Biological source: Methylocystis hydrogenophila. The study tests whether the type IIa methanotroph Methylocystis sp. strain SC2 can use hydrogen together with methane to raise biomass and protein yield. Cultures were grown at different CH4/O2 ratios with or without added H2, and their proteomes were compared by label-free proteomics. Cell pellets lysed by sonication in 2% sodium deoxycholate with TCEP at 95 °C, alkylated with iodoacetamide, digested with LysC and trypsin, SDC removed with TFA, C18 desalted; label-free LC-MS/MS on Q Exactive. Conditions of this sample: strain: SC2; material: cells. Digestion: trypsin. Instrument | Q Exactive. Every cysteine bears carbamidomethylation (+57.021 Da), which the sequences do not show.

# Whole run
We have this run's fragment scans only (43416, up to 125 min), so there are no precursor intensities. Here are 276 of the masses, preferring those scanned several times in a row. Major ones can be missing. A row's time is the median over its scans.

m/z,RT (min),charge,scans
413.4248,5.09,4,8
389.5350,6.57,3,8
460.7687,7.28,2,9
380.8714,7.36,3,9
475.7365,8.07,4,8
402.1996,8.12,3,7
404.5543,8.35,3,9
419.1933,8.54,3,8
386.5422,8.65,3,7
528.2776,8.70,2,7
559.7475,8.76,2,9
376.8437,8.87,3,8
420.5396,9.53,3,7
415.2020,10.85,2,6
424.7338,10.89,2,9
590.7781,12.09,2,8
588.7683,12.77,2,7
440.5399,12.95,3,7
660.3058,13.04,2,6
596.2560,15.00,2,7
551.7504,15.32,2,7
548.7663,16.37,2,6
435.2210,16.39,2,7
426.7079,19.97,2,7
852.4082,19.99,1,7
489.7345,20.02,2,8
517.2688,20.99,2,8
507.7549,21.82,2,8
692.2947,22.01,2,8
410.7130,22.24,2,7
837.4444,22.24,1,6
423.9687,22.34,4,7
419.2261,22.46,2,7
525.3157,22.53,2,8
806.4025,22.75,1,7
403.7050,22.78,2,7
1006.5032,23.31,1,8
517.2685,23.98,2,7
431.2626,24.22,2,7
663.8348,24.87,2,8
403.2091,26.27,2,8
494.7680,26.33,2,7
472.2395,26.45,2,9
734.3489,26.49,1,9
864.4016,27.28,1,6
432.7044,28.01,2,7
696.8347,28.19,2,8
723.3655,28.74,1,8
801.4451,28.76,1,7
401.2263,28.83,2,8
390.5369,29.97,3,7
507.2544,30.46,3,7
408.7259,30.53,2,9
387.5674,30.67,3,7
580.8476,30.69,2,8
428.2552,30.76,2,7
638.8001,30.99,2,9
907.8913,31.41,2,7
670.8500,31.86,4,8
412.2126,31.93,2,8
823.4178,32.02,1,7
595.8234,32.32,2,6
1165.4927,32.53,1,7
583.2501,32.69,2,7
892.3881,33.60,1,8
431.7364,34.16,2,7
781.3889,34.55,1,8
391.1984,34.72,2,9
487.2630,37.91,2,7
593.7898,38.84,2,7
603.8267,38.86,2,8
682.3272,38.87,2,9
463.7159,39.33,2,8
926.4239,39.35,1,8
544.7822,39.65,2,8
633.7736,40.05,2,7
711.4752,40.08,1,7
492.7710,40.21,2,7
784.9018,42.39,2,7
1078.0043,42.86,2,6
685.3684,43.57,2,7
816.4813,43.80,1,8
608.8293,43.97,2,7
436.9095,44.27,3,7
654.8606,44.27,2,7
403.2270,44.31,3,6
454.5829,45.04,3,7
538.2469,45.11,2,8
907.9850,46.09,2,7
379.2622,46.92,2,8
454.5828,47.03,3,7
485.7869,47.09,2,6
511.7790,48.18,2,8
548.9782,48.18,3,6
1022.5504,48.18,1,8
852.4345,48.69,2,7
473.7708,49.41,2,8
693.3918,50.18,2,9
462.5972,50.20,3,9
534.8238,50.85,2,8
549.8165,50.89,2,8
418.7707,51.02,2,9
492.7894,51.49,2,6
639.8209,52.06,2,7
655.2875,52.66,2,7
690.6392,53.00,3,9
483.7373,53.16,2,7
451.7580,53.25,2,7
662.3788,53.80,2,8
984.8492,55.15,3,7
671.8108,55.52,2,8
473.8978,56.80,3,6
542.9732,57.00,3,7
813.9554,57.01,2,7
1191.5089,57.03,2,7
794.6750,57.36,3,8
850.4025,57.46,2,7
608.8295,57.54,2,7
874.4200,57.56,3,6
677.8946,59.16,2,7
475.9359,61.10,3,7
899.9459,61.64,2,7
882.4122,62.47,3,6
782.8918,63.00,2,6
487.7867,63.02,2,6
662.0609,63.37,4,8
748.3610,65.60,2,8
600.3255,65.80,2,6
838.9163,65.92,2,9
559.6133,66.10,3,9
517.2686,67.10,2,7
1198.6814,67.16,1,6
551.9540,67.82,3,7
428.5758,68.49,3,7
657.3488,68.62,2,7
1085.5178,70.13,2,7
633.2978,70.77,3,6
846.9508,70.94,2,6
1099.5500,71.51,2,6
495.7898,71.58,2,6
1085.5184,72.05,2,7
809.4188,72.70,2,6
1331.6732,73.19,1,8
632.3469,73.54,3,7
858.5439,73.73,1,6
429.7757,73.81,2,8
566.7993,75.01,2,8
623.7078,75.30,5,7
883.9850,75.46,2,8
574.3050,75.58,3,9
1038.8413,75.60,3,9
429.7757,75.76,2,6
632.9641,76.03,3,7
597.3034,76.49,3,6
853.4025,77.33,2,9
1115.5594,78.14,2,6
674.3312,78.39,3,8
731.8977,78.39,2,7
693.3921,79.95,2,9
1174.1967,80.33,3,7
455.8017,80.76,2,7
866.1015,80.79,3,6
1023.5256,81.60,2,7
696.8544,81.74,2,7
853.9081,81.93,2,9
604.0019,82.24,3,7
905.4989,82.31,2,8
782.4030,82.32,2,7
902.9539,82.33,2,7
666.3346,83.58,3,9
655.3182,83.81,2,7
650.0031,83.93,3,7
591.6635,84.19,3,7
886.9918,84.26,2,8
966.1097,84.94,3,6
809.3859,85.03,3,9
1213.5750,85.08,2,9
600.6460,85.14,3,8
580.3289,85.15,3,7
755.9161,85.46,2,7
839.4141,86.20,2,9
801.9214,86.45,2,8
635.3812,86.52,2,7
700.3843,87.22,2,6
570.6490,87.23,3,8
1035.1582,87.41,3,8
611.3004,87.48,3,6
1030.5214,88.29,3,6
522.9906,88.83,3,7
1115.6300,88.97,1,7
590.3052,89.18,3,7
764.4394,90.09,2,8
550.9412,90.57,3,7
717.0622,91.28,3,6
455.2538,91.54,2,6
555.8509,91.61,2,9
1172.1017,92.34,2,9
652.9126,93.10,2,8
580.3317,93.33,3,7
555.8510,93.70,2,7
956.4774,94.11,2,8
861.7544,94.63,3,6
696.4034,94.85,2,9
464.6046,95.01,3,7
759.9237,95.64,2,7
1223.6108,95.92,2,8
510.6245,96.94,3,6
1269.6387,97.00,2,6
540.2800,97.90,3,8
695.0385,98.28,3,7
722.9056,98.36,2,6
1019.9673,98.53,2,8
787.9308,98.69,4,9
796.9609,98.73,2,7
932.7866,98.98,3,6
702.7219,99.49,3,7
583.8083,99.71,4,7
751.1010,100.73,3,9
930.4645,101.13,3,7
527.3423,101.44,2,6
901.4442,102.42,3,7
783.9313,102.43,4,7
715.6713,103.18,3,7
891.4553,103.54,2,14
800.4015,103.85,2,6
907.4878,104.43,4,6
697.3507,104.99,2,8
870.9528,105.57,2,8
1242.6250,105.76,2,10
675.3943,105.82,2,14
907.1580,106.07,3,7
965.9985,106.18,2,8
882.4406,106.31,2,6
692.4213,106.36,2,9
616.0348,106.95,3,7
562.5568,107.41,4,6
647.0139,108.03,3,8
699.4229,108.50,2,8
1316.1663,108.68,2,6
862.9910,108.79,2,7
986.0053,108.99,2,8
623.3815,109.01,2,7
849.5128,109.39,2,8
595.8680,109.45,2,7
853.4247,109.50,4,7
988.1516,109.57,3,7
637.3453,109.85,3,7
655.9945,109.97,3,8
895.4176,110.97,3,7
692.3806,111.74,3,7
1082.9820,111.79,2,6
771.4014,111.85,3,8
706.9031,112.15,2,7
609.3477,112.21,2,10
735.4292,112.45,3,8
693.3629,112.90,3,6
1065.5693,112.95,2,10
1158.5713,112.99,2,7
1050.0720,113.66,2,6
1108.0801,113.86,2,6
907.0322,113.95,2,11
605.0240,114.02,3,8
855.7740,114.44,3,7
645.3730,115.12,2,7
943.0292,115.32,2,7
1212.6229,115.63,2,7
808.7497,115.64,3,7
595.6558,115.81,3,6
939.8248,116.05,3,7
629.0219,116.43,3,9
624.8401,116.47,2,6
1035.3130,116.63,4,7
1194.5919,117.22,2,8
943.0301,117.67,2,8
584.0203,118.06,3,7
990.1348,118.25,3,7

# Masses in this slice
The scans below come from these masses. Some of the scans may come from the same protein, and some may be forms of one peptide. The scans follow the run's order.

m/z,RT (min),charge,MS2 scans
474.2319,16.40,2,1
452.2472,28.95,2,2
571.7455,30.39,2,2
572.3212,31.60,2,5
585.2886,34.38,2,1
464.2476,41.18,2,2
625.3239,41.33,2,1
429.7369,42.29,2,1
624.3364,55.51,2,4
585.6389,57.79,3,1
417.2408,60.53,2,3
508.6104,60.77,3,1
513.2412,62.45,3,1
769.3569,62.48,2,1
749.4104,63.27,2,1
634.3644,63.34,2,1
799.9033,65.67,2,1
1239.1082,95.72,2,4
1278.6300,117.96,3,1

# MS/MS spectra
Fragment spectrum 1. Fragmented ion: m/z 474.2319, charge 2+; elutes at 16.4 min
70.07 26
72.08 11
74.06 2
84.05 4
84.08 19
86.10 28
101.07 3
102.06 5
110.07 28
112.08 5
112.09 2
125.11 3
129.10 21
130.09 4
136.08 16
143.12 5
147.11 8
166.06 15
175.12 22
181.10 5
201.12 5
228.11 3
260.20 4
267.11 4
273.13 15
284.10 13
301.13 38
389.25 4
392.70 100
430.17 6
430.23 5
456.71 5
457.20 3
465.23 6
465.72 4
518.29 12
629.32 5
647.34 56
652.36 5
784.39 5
Proposed sequence: YHEELTR (confidence 99%)
Ion assignments:
| m/z | ion |
|---|---|
| 74.06 | Imm-T |
| 84.05 | Imm-E-H2O |
| 86.10 | Imm-L/I |
| 102.06 | Imm-E |
| 110.07 | Imm-H |
| 112.09 | Imm-R-NH3 |
| 136.08 | Imm-Y |
| 175.12 | y1 |
| 267.11 | internal HE |
| 273.13 | a2 |
| 301.13 | b2 |
| 389.25 | y3 |
| 392.70 | y6 2+ |
| 430.17 | b3 |
| 465.23 | parent-H2O 2+ |
| 465.72 | parent-NH3 2+ |
| 518.29 | y4 |
| 629.32 | y5-H2O |
| 647.34 | y5 |
| 784.39 | y6 |

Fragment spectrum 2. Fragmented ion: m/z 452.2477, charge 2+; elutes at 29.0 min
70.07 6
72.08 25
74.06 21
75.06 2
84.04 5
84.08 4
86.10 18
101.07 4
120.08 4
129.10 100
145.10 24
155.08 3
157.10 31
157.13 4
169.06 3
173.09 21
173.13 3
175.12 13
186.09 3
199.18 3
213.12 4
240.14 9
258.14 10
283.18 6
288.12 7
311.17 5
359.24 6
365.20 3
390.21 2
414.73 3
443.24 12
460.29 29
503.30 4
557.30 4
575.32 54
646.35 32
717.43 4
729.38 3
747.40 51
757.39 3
Proposed sequence: GVTADTALR (confidence 99%)
Ion assignments:
| m/z | ion |
|---|---|
| 72.08 | Imm-V |
| 74.06 | Imm-T |
| 86.10 | Imm-L/I |
| 129.10 | a2 |
| 145.10 | internal TA-CO |
| 155.08 | internal TA-H2O |
| 157.10 | b2 |
| 173.09 | internal TA |
| 175.12 | y1 |
| 240.14 | b3-H2O |
| 258.14 | b3 |
| 288.12 | internal TAD |
| 311.17 | b4-H2O |
| 359.24 | y3 |
| 365.20 | y7-H2O 2+ |
| 414.73 | y8-H2O 2+ |
| 443.24 | parent-H2O 2+ |
| 460.29 | y4 |
| 557.30 | y5-H2O |
| 575.32 | y5 |
| 646.35 | y6 |
| 729.38 | b8 |
| 747.40 | y7 |

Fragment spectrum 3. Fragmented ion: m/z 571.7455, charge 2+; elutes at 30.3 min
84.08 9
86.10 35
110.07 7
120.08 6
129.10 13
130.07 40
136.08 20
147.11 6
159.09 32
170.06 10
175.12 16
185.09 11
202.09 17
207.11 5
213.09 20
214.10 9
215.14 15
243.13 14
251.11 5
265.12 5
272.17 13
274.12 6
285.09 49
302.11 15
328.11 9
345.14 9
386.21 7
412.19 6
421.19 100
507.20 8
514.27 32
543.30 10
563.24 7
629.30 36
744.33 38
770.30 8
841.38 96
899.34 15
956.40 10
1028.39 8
Proposed sequence: WDPDDGANPR (confidence 99%)
Ion assignments:
| m/z | ion |
|---|---|
| 159.09 | Imm-W |
| 175.12 | y1 |
| 185.09 | internal DP-CO |
| 213.09 | internal DP |
| 272.17 | y2 |
| 274.12 | a2 |
| 302.11 | b2 |
| 328.11 | internal DPD |
| 386.21 | y3 |
| 412.19 | y8-H2O 2+ |
| 421.19 | y8 2+ |
| 514.27 | y5 |
| 563.24 | parent-NH3 2+ |
| 629.30 | y6 |
| 744.33 | y7 |
| 841.38 | y8 |
| 956.40 | y9 |

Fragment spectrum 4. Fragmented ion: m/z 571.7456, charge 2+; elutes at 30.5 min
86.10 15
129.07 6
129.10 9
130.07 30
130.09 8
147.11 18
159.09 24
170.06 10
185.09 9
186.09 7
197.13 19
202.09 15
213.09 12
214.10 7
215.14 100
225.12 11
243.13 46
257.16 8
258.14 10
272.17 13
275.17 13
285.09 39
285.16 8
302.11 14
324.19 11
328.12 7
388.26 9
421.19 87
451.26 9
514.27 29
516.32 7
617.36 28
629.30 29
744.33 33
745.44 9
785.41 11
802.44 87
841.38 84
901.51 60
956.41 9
The same precursor as scan 3 and at about the same time. Recurring here: that scan's b2, y2, y5, y6, y7, y8, y8 2+ and y9.
Proposed sequence: WDPDDGANPR (confidence 99%)
Ion assignments:
| m/z | ion |
|---|---|
| 159.09 | Imm-W |
| 272.17 | y2 |
| 302.11 | b2 |
| 328.12 | internal DPD |
| 421.19 | y8 2+ |
| 514.27 | y5 |
| 629.30 | y6 |
| 744.33 | y7 |
| 841.38 | y8 |
| 956.41 | y9 |
Probably co-isolated: EIVGQTQIQK/2 at m/z 572.32, with y1 147.11, b2 243.13, y2 275.17, y3 388.26, y4 516.32, y5 617.36, y7 802.44, y8 901.51

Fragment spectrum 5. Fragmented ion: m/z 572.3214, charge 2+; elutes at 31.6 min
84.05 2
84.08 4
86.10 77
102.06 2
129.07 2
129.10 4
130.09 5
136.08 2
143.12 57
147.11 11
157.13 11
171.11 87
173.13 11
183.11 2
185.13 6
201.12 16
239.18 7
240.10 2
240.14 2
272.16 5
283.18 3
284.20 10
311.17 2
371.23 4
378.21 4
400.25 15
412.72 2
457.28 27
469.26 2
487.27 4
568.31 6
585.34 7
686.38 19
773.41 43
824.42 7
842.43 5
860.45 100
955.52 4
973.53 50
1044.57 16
Proposed sequence: VAISSTQGPGVK (confidence 50%); alternatively VALSSTQGPGVK (confidence 50%)
Leucine and isoleucine cannot be told apart here.
Ion assignments (best match):
| m/z | ion |
|---|---|
| 84.05 | Imm-Q-NH3 |
| 84.08 | Imm-K-NH3 |
| 86.10 | Imm-L/I |
| 129.10 | y1-H2O |
| 130.09 | y1-NH3 |
| 143.12 | a2 |
| 147.11 | y1 |
| 157.13 | internal AI-CO |
| 171.11 | b2 |
| 173.13 | internal IS-CO |
| 183.11 | internal IS-H2O |
| 185.13 | internal AI |
| 201.12 | internal IS |
| 272.16 | internal AIS |
| 284.20 | b3 |
| 311.17 | internal GPGV |
| 371.23 | b4 |
| 378.21 | y8-H2O 2+ |
| 400.25 | y4 |
| 457.28 | y5 |
| 487.27 | y10 2+ |
| 568.31 | y6-NH3 |
| 585.34 | y6 |
| 686.38 | y7 |
| 773.41 | y8 |
| 824.42 | b9-NH3 |
| 842.43 | y9-H2O |
| 860.45 | y9 |
| 955.52 | y10-H2O |
| 973.53 | y10 |
| 1044.57 | y11 |

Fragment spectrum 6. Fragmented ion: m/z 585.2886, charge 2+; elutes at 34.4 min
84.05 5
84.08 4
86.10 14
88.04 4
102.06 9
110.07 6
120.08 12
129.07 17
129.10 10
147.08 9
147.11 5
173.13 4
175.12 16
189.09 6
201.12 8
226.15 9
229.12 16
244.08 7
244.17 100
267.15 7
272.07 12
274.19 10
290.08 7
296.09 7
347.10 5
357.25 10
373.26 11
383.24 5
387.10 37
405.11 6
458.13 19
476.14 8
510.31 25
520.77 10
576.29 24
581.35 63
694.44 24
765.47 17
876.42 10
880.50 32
Proposed sequence: ECDAIAHVVR (confidence 99%)
Ion assignments:
| m/z | ion |
|---|---|
| 84.05 | Imm-E-H2O |
| 86.10 | Imm-L/I |
| 88.04 | Imm-D |
| 102.06 | a1 |
| 110.07 | Imm-H |
| 175.12 | y1 |
| 272.07 | b2-H2O |
| 274.19 | y2 |
| 290.08 | b2 |
| 347.10 | internal CDA |
| 373.26 | y3 |
| 383.24 | y7 2+ |
| 387.10 | b3-H2O |
| 405.11 | b3 |
| 458.13 | b4-H2O |
| 476.14 | b4 |
| 510.31 | y4 |
| 520.77 | y9 2+ |
| 576.29 | parent-H2O 2+ |
| 581.35 | y5 |
| 694.44 | y6 |
| 765.47 | y7 |
| 880.50 | y8 |

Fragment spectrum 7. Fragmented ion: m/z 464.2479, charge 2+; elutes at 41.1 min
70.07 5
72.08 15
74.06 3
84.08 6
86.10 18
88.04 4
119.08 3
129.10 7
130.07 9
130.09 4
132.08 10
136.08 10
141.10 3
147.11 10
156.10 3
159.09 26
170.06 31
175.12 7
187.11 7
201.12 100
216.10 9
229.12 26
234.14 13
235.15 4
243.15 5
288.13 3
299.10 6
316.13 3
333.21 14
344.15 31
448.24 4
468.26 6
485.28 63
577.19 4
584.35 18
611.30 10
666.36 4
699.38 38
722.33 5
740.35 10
Proposed sequence: DIDVPVNR (confidence 95%)
Ion assignments:
| m/z | ion |
|---|---|
| 70.07 | Imm-P |
| 72.08 | Imm-V |
| 86.10 | Imm-L/I |
| 88.04 | a1 |
| 175.12 | y1 |
| 201.12 | a2 |
| 229.12 | b2 |
| 243.15 | y4 2+ |
| 344.15 | b3 |
| 468.26 | y4-NH3 |
| 485.28 | y4 |
| 584.35 | y5 |
| 699.38 | y6 |
Probably co-isolated: WEYDVSK/2 at m/z 463.72, with y1 147.11, y2 234.14, b2 316.13, y3 333.21, y4 448.24, y5 611.30, y6 740.35

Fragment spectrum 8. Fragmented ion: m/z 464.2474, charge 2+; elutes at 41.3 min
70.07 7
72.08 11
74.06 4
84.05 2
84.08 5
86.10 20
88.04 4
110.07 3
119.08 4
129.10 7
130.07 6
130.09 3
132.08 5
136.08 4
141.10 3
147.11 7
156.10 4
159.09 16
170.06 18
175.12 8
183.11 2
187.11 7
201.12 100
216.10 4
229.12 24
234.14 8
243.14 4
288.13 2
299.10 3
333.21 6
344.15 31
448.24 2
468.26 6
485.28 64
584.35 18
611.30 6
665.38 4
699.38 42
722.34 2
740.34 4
The same precursor as scan 7 and at about the same time. Shared peaks include that scan's b2, b3, y1, y4, y4 2+, y5 and y6.
Proposed sequence: DIDVPVNR (confidence 98%)
Ion assignments:
| m/z | ion |
|---|---|
| 70.07 | Imm-P |
| 72.08 | Imm-V |
| 86.10 | Imm-L/I |
| 88.04 | a1 |
| 175.12 | y1 |
| 201.12 | a2 |
| 229.12 | b2 |
| 243.14 | y4 2+ |
| 344.15 | b3 |
| 468.26 | y4-NH3 |
| 485.28 | y4 |
| 584.35 | y5 |
| 699.38 | y6 |
Probably co-isolated: WEYDVSK/2 at m/z 463.72, with y1 147.11, y2 234.14, y3 333.21, y4 448.24, y5 611.30, y6 740.34

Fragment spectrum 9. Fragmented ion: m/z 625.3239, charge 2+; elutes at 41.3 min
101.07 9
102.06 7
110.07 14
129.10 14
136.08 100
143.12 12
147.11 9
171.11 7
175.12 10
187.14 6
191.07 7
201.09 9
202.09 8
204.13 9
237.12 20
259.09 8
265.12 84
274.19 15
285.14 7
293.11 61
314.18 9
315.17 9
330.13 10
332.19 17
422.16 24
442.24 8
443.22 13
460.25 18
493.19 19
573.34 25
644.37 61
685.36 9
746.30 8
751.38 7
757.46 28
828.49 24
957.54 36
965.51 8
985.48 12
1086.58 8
Proposed sequence: YEEAIALQQGK (confidence 99%)
Ion assignments:
| m/z | ion |
|---|---|
| 101.07 | Imm-Q |
| 102.06 | Imm-E |
| 129.10 | y1-H2O |
| 136.08 | Imm-Y |
| 147.11 | y1 |
| 201.09 | internal EA |
| 204.13 | y2 |
| 259.09 | internal EE |
| 265.12 | a2 |
| 293.11 | b2 |
| 314.18 | y3-H2O |
| 315.17 | y3-NH3 |
| 330.13 | internal EEA |
| 332.19 | y3 |
| 422.16 | b3 |
| 442.24 | y4-H2O |
| 443.22 | y4-NH3 |
| 460.25 | y4 |
| 493.19 | b4 |
| 573.34 | y5 |
| 644.37 | y6 |
| 757.46 | y7 |
| 828.49 | y8 |
| 957.54 | y9 |
| 1086.58 | y10 |

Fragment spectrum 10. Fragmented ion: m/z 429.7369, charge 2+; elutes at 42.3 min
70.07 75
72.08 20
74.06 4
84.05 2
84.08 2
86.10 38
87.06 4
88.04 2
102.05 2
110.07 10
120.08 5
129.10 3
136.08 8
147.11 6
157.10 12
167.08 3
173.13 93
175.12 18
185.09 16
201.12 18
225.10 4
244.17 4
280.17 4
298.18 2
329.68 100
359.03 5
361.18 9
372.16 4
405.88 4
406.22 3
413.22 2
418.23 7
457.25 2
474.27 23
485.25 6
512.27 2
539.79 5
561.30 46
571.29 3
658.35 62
Proposed sequence: SLPSLADR (confidence 99%)
Ion assignments:
| m/z | ion |
|---|---|
| 70.07 | Imm-P |
| 86.10 | Imm-L/I |
| 88.04 | Imm-D |
| 157.10 | internal PS-CO |
| 167.08 | internal PS-H2O |
| 173.13 | a2 |
| 175.12 | y1 |
| 185.09 | internal PS |
| 201.12 | b2 |
| 280.17 | b3-H2O |
| 298.18 | b3 |
| 329.68 | y6 2+ |
| 361.18 | y3 |
| 474.27 | y4 |
| 561.30 | y5 |
| 658.35 | y6 |

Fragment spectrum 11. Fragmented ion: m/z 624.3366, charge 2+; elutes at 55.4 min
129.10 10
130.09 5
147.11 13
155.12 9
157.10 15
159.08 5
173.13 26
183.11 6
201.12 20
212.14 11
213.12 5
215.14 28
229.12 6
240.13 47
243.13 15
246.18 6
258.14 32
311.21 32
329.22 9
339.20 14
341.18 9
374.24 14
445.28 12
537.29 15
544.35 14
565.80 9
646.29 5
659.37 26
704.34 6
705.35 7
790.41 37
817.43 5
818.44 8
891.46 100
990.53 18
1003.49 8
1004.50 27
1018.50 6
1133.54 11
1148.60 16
Proposed sequence: VGTVTMDVAGAVK (confidence 99%)
Ion assignments:
| m/z | ion |
|---|---|
| 129.10 | a2 |
| 130.09 | y1-NH3 |
| 147.11 | y1 |
| 157.10 | b2 |
| 159.08 | internal GT |
| 173.13 | internal TV-CO |
| 183.11 | internal TV-H2O |
| 201.12 | internal TV |
| 240.13 | b3-H2O |
| 246.18 | y2 |
| 258.14 | b3 |
| 339.20 | b4-H2O |
| 374.24 | y4 |
| 445.28 | y5 |
| 537.29 | y11-H2O 2+ |
| 544.35 | y6 |
| 565.80 | y12-H2O 2+ |
| 659.37 | y7 |
| 790.41 | y8 |
| 891.46 | y9 |
| 990.53 | y10 |
| 1148.60 | y12 |

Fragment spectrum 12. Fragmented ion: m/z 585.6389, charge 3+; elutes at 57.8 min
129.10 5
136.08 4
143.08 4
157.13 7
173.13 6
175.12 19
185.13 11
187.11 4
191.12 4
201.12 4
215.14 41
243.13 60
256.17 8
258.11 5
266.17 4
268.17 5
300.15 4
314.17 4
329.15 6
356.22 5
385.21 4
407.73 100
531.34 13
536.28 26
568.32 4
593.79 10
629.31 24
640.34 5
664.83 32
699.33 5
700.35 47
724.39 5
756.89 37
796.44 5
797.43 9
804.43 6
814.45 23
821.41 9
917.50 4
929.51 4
Proposed sequence: IEIAAADAADPADSLRR (confidence 99%)
Ion assignments:
| m/z | ion |
|---|---|
| 143.08 | internal AA |
| 157.13 | internal IA-CO |
| 173.13 | internal SL-CO |
| 175.12 | y1 |
| 185.13 | internal IA |
| 201.12 | internal SL |
| 215.14 | a2 |
| 243.13 | b2 |
| 256.17 | internal IAA |
| 258.11 | internal AAD |
| 266.17 | y4 2+ |
| 314.17 | internal EIA |
| 329.15 | internal AAAD |
| 356.22 | b3 |
| 385.21 | internal EIAA |
| 407.73 | y7 2+ |
| 531.34 | y4 |
| 536.28 | y10 2+ |
| 593.79 | y11 2+ |
| 629.31 | y12 2+ |
| 640.34 | internal PADSLR |
| 664.83 | y13 2+ |
| 700.35 | y14 2+ |
| 756.89 | y15 2+ |
| 796.44 | y7-H2O |
| 797.43 | y7-NH3 |
| 814.45 | y7 |
| 821.41 | y16 2+ |

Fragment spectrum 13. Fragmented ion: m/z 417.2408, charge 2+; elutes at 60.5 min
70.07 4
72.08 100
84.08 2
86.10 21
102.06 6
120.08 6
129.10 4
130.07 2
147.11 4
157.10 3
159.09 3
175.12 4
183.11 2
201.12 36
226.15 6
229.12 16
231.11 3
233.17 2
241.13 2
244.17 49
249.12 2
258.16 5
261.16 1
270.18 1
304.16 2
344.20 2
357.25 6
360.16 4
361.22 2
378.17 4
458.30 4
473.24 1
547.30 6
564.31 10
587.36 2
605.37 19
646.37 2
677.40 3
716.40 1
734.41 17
Proposed sequence: VEFTLPK (confidence 99%)
Ion assignments:
| m/z | ion |
|---|---|
| 70.07 | Imm-P |
| 72.08 | Imm-V |
| 84.08 | Imm-K-NH3 |
| 86.10 | Imm-L/I |
| 102.06 | Imm-E |
| 120.08 | Imm-F |
| 129.10 | y1-H2O |
| 147.11 | y1 |
| 201.12 | a2 |
| 226.15 | y2-H2O |
| 229.12 | b2 |
| 231.11 | internal FT-H2O |
| 244.17 | y2 |
| 249.12 | internal FT |
| 357.25 | y3 |
| 360.16 | internal EFT-H2O |
| 378.17 | internal EFT |
| 458.30 | y4 |
| 587.36 | y5-H2O |
| 605.37 | y5 |
| 716.40 | y6-H2O |
| 734.41 | y6 |

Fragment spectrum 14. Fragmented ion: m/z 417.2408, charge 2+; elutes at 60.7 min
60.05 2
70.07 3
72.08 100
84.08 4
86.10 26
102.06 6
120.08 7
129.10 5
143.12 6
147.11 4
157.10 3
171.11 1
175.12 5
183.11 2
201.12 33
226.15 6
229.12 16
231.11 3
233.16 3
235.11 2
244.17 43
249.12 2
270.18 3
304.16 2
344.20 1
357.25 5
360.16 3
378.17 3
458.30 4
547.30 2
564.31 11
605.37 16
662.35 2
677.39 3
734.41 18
The same precursor as scan 13 and at about the same time. Recurring here: that scan's b2, y1, y2, y3, y4, y5 and y6.
Proposed sequence: VEFTLPK (confidence 99%)
Ion assignments:
| m/z | ion |
|---|---|
| 70.07 | Imm-P |
| 72.08 | Imm-V |
| 84.08 | Imm-K-NH3 |
| 86.10 | Imm-L/I |
| 102.06 | Imm-E |
| 120.08 | Imm-F |
| 129.10 | y1-H2O |
| 147.11 | y1 |
| 201.12 | a2 |
| 226.15 | y2-H2O |
| 229.12 | b2 |
| 231.11 | internal FT-H2O |
| 244.17 | y2 |
| 249.12 | internal FT |
| 357.25 | y3 |
| 360.16 | internal EFT-H2O |
| 378.17 | internal EFT |
| 458.30 | y4 |
| 605.37 | y5 |
| 734.41 | y6 |

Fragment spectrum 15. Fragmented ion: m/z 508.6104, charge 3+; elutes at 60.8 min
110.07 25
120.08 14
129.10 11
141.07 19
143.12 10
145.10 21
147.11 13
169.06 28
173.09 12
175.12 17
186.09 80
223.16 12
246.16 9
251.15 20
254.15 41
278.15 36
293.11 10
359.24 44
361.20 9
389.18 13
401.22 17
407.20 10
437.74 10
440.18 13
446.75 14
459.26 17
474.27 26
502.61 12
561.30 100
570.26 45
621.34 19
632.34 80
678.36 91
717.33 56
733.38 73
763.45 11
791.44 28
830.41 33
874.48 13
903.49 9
Proposed sequence: unidentified

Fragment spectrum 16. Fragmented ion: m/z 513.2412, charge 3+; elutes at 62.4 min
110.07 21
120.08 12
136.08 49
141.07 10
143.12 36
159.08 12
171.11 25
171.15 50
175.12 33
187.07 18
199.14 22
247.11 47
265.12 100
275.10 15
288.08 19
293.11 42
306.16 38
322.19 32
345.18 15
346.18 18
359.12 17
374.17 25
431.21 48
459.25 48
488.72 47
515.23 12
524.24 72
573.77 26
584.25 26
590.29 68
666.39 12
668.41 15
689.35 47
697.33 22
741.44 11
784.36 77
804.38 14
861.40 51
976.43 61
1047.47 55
Proposed sequence: EYVVADGDVMHFR (confidence 99%)
Ion assignments:
| m/z | ion |
|---|---|
| 110.07 | Imm-H |
| 120.08 | Imm-F |
| 136.08 | Imm-Y |
| 143.12 | internal VA-CO |
| 159.08 | internal AD-CO |
| 171.11 | internal VA |
| 171.15 | internal VV-CO |
| 175.12 | y1 |
| 187.07 | internal AD |
| 199.14 | internal VV |
| 265.12 | a2 |
| 275.10 | b2-H2O |
| 288.08 | internal DGD |
| 293.11 | b2 |
| 322.19 | y2 |
| 345.18 | y5 2+ |
| 359.12 | internal ADGD |
| 374.17 | b3-H2O |
| 431.21 | y7 2+ |
| 459.25 | y3 |
| 488.72 | y8 2+ |
| 515.23 | y9-H2O 2+ |
| 524.24 | y9 2+ |
| 573.77 | y10 2+ |
| 590.29 | y4 |
| 689.35 | y5 |
| 804.38 | y6 |
| 861.40 | y7 |
| 976.43 | y8 |
| 1047.47 | y9 |

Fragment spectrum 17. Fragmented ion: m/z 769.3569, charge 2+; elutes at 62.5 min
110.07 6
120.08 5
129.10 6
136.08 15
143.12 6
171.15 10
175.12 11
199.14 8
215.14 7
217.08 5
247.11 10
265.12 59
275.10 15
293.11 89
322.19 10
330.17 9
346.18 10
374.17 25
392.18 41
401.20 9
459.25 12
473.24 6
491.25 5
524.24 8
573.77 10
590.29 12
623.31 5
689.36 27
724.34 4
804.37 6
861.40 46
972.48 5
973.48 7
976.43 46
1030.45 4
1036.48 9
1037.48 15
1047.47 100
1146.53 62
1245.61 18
The same neutral mass as scan 16, at another charge and at about the same time. The peaks in common include scan 16's y3, y4, y5, y7, y8, y9, y9 2+ and y10 2+.
Proposed sequence: EYVVADGDVMHFR (confidence 99%)
Ion assignments:
| m/z | ion |
|---|---|
| 110.07 | Imm-H |
| 120.08 | Imm-F |
| 136.08 | Imm-Y |
| 171.15 | internal VV-CO |
| 175.12 | y1 |
| 199.14 | internal VV |
| 265.12 | a2 |
| 275.10 | b2-H2O |
| 293.11 | b2 |
| 322.19 | y2 |
| 374.17 | b3-H2O |
| 392.18 | b3 |
| 459.25 | y3 |
| 473.24 | b4-H2O |
| 491.25 | b4 |
| 524.24 | y9 2+ |
| 573.77 | y10 2+ |
| 590.29 | y4 |
| 623.31 | y11 2+ |
| 689.36 | y5 |
| 861.40 | y7 |
| 976.43 | y8 |
| 1030.45 | y9-NH3 |
| 1047.47 | y9 |
| 1146.53 | y10 |
| 1245.61 | y11 |

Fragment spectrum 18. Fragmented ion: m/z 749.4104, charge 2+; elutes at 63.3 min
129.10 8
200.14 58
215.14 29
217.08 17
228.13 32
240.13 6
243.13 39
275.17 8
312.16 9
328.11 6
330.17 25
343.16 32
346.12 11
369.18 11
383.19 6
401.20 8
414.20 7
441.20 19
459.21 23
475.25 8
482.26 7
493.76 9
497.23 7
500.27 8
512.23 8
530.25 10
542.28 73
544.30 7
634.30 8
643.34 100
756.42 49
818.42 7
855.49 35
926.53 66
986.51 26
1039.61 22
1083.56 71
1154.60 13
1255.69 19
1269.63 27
Proposed sequence: IESEIAVLPAAEQK (confidence 99%)
Ion assignments:
| m/z | ion |
|---|---|
| 129.10 | y1-H2O |
| 215.14 | a2 |
| 217.08 | internal ES |
| 240.13 | internal PAA |
| 243.13 | b2 |
| 275.17 | y2 |
| 312.16 | b3-H2O |
| 328.11 | internal ESE-H2O |
| 330.17 | b3 |
| 346.12 | internal ESE |
| 369.18 | internal PAAE |
| 401.20 | internal SEIA |
| 441.20 | b4-H2O |
| 459.21 | b4 |
| 475.25 | y4 |
| 497.23 | internal PAAEQ |
| 756.42 | y7 |
| 926.53 | y9 |
| 1039.61 | y10 |
| 1255.69 | y12 |

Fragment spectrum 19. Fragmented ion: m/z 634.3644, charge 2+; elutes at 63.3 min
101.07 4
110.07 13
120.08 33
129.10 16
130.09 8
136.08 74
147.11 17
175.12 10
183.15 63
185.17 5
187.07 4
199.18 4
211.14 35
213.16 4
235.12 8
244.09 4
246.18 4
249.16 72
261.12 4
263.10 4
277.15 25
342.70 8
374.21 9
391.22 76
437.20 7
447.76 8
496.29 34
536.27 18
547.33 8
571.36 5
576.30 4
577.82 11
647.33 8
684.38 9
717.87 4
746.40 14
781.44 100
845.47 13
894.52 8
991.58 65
Proposed sequence: IYPLPHMAVVK (confidence 99%)
Ion assignments:
| m/z | ion |
|---|---|
| 110.07 | Imm-H |
| 129.10 | y1-H2O |
| 130.09 | y1-NH3 |
| 136.08 | Imm-Y |
| 147.11 | y1 |
| 183.15 | internal PL-CO |
| 211.14 | internal PL |
| 246.18 | y2 |
| 249.16 | a2 |
| 261.12 | internal YP |
| 277.15 | b2 |
| 342.70 | y6 2+ |
| 374.21 | b3 |
| 391.22 | y7 2+ |
| 437.20 | internal PHMA |
| 447.76 | y8 2+ |
| 496.29 | y9 2+ |
| 536.27 | internal PHMAV |
| 547.33 | y5 |
| 576.30 | internal PLPHM |
| 577.82 | y10 2+ |
| 647.33 | internal PLPHMA |
| 684.38 | y6 |
| 781.44 | y7 |
| 894.52 | y8 |
| 991.58 | y9 |

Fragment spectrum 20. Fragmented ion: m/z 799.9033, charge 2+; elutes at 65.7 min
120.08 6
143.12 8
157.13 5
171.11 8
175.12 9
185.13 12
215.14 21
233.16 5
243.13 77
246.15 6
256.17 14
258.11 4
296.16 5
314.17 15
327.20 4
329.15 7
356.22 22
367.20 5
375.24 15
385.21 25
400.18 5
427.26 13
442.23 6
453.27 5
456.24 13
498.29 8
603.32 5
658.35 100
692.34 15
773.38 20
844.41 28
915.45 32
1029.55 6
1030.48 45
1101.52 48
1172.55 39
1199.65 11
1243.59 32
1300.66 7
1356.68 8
Relative to scan 12, this peptide measures about 156.10 Da lighter. Recurring here: scan 12's b2, b3 and y1. Moved by the same mass: scan 12's y4 to 375.24 (y3 here), y7 to 658.35 (y6 here).
Proposed sequence: IEIAAADAADPADSLR (confidence 99%)
Ion assignments:
| m/z | ion |
|---|---|
| 157.13 | internal IA-CO |
| 175.12 | y1 |
| 185.13 | internal IA |
| 215.14 | a2 |
| 243.13 | b2 |
| 256.17 | internal IAA |
| 258.11 | internal AAD |
| 296.16 | internal EIA-H2O |
| 314.17 | internal EIA |
| 327.20 | internal IAAA |
| 329.15 | internal AAAD |
| 356.22 | b3 |
| 375.24 | y3 |
| 385.21 | internal EIAA |
| 427.26 | b4 |
| 498.29 | b5 |
| 658.35 | y6 |
| 773.38 | y7 |
| 844.41 | y8 |
| 915.45 | y9 |
| 1030.48 | y10 |
| 1101.52 | y11 |
| 1172.55 | y12 |
| 1243.59 | y13 |
| 1356.68 | y14 |

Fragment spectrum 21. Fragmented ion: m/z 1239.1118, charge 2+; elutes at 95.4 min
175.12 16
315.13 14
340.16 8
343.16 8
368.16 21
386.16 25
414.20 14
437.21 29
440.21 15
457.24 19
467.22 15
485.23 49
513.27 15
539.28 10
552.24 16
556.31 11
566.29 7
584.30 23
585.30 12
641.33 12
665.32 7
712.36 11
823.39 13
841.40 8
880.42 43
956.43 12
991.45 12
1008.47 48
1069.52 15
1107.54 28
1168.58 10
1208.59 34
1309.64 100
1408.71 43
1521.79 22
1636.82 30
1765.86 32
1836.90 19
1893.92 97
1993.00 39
Proposed sequence: AAGADVVGAEDLVTTVQGGTIDFDR (confidence 99%)
Ion assignments:
| m/z | ion |
|---|---|
| 175.12 | y1 |
| 315.13 | internal AGAD |
| 343.16 | internal GADV |
| 368.16 | b5-H2O |
| 386.16 | b5 |
| 437.21 | y3 |
| 457.24 | a6 |
| 467.22 | b6-H2O |
| 485.23 | b6 |
| 552.24 | y4 |
| 556.31 | a7 |
| 566.29 | b7-H2O |
| 584.30 | b7 |
| 641.33 | b8 |
| 665.32 | y5 |
| 712.36 | b9 |
| 823.39 | y7 |
| 841.40 | b10 |
| 880.42 | y8 |
| 956.43 | b11 |
| 991.45 | y9-NH3 |
| 1008.47 | y9 |
| 1069.52 | b12 |
| 1107.54 | y10 |
| 1168.58 | b13 |
| 1208.59 | y11 |
| 1309.64 | y12 |
| 1408.71 | y13 |
| 1521.79 | y14 |
| 1636.82 | y15 |
| 1765.86 | y16 |
| 1836.90 | y17 |
| 1893.92 | y18 |
| 1993.00 | y19 |

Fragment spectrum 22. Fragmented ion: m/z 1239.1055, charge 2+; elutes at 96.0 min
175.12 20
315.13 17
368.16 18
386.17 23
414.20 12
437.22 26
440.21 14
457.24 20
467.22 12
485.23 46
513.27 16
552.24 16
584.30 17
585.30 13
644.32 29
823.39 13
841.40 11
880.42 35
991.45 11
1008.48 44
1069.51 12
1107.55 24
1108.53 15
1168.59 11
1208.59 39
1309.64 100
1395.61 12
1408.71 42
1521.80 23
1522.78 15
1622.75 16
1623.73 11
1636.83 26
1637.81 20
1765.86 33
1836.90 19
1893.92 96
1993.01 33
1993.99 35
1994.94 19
Same precursor as scan 21. The peaks in common include scan 21's y11, y12, y13, y14, y15, y16, y17 and y18.
Proposed sequence: AAGADVVGAEDLVTTVQGGTIDFDR (confidence 99%)
Ion assignments:
| m/z | ion |
|---|---|
| 175.12 | y1 |
| 315.13 | internal AGAD |
| 368.16 | b5-H2O |
| 386.17 | b5 |
| 437.22 | y3 |
| 457.24 | a6 |
| 467.22 | b6-H2O |
| 485.23 | b6 |
| 552.24 | y4 |
| 584.30 | b7 |
| 823.39 | y7 |
| 841.40 | b10 |
| 880.42 | y8 |
| 991.45 | y9-NH3 |
| 1008.48 | y9 |
| 1069.51 | b12 |
| 1107.55 | y10 |
| 1168.59 | b13 |
| 1208.59 | y11 |
| 1309.64 | y12 |
| 1408.71 | y13 |
| 1521.80 | y14 |
| 1636.83 | y15 |
| 1637.81 | b18-NH3 |
| 1765.86 | y16 |
| 1836.90 | y17 |
| 1893.92 | y18 |

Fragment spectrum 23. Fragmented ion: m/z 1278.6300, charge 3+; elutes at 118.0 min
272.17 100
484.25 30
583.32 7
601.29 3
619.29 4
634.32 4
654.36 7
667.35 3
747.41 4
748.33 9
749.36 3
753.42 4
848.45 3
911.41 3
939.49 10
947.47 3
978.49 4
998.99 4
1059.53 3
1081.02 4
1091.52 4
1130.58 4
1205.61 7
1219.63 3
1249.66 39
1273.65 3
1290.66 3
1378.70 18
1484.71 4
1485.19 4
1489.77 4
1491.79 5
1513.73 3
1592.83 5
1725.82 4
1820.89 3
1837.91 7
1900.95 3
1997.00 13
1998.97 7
Proposed sequence: STLFNALTQTAAAQAANYPFCTIEPNVGEVAVPDPR (confidence 90%)
Ion assignments:
| m/z | ion |
|---|---|
| 272.17 | y2 |
| 484.25 | y4 |
| 583.32 | y5 |
| 634.32 | b6 |
| 654.36 | y6 |
| 747.41 | b7 |
| 753.42 | y7 |
| 848.45 | b8 |
| 939.49 | y9 |
| 998.99 | y18 2+ |
| 1130.58 | b11-H2O |
| 1219.63 | b12 |
| 1249.66 | y12 |
| 1273.65 | b13-NH3 |
| 1290.66 | b13 |
| 1378.70 | y13 |
| 1484.71 | y28-H2O 2+ |
| 1489.77 | b15 |
| 1491.79 | y14 |
| 1592.83 | y15 |
| 1820.89 | b18-NH3 |
| 1837.91 | b18 |
| 1997.00 | y18 |

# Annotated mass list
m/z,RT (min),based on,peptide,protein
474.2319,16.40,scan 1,YHEELTR,higA
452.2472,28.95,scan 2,GVTADTALR,higA
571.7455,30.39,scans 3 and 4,WDPDDGANPR,Succinate dehydrogenase iron-sulfur subunit (A0A3G8M2K5)
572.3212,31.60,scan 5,VAISSTQGPGVK (I or L uncertain),rplA
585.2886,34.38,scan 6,ECDAIAHVVR,ychF
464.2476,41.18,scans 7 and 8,DIDVPVNR,higA
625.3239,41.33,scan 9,YEEAIALQQGK,Glutathione S-transferase (A0ABX6EMI8)
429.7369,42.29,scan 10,SLPSLADR,higA
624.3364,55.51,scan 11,VGTVTMDVAGAVK,rplA
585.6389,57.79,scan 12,IEIAAADAADPADSLRR,Glutathione S-transferase (A0ABX6EMI8)
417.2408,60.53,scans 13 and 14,VEFTLPK,Succinate dehydrogenase iron-sulfur subunit (A0A3G8M2K5)
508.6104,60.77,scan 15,unlabelled,-
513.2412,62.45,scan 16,EYVVADGDVMHFR,ychF
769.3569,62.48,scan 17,EYVVADGDVMHFR,ychF
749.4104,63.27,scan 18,IESEIAVLPAAEQK,ychF
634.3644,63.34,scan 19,IYPLPHMAVVK,Succinate dehydrogenase iron-sulfur subunit (A0A3G8M2K5)
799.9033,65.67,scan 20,IEIAAADAADPADSLR,Glutathione S-transferase (A0ABX6EMI8)
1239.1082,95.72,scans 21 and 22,AAGADVVGAEDLVTTVQGGTIDFDR,rplA
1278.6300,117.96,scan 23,STLFNALTQTAAAQAANYPFCTIEPNVGEVAVPDPR,ychF

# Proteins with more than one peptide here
- Scans 1, 2, 7, 8 and 10: 4 peptides of Addiction module antidote protein, HigA family (higA, A0A3G8M411, Methylocystis rosea). These scans cover residues 4-10, 75-82, 92-100 and 134-141 of its 144 residues.
- Scans 3, 4, 13, 14 and 19: 3 peptides of Succinate dehydrogenase iron-sulfur subunit (EHO51_03915, A0A3G8M2K5, Methylocystis rosea). These scans cover residues 2-8, 35-44 and 113-123 of its 262 residues.
- Scans 5, 11, 21 and 22: 3 peptides of Large ribosomal subunit protein uL1 (rplA, A0A3G8M7P3, Methylocystis rosea). These scans cover residues 89-113, 142-154 and 212-223 of its 234 residues.
- Scans 6, 16, 17, 18 and 23: 4 peptides of Ribosome-binding ATPase YchF (ychF, A0A3G8M292, Methylocystis rosea). These scans cover residues 16-51, 97-106, 242-255 and 350-362 of its 365 residues.
- Scans 9, 12 and 20: 3 peptides of Glutathione S-transferase (F7D13_15610, A0ABX6EMI8, Methylocystis rosea). These scans cover residues 29-45 and 123-133 of its 198 residues.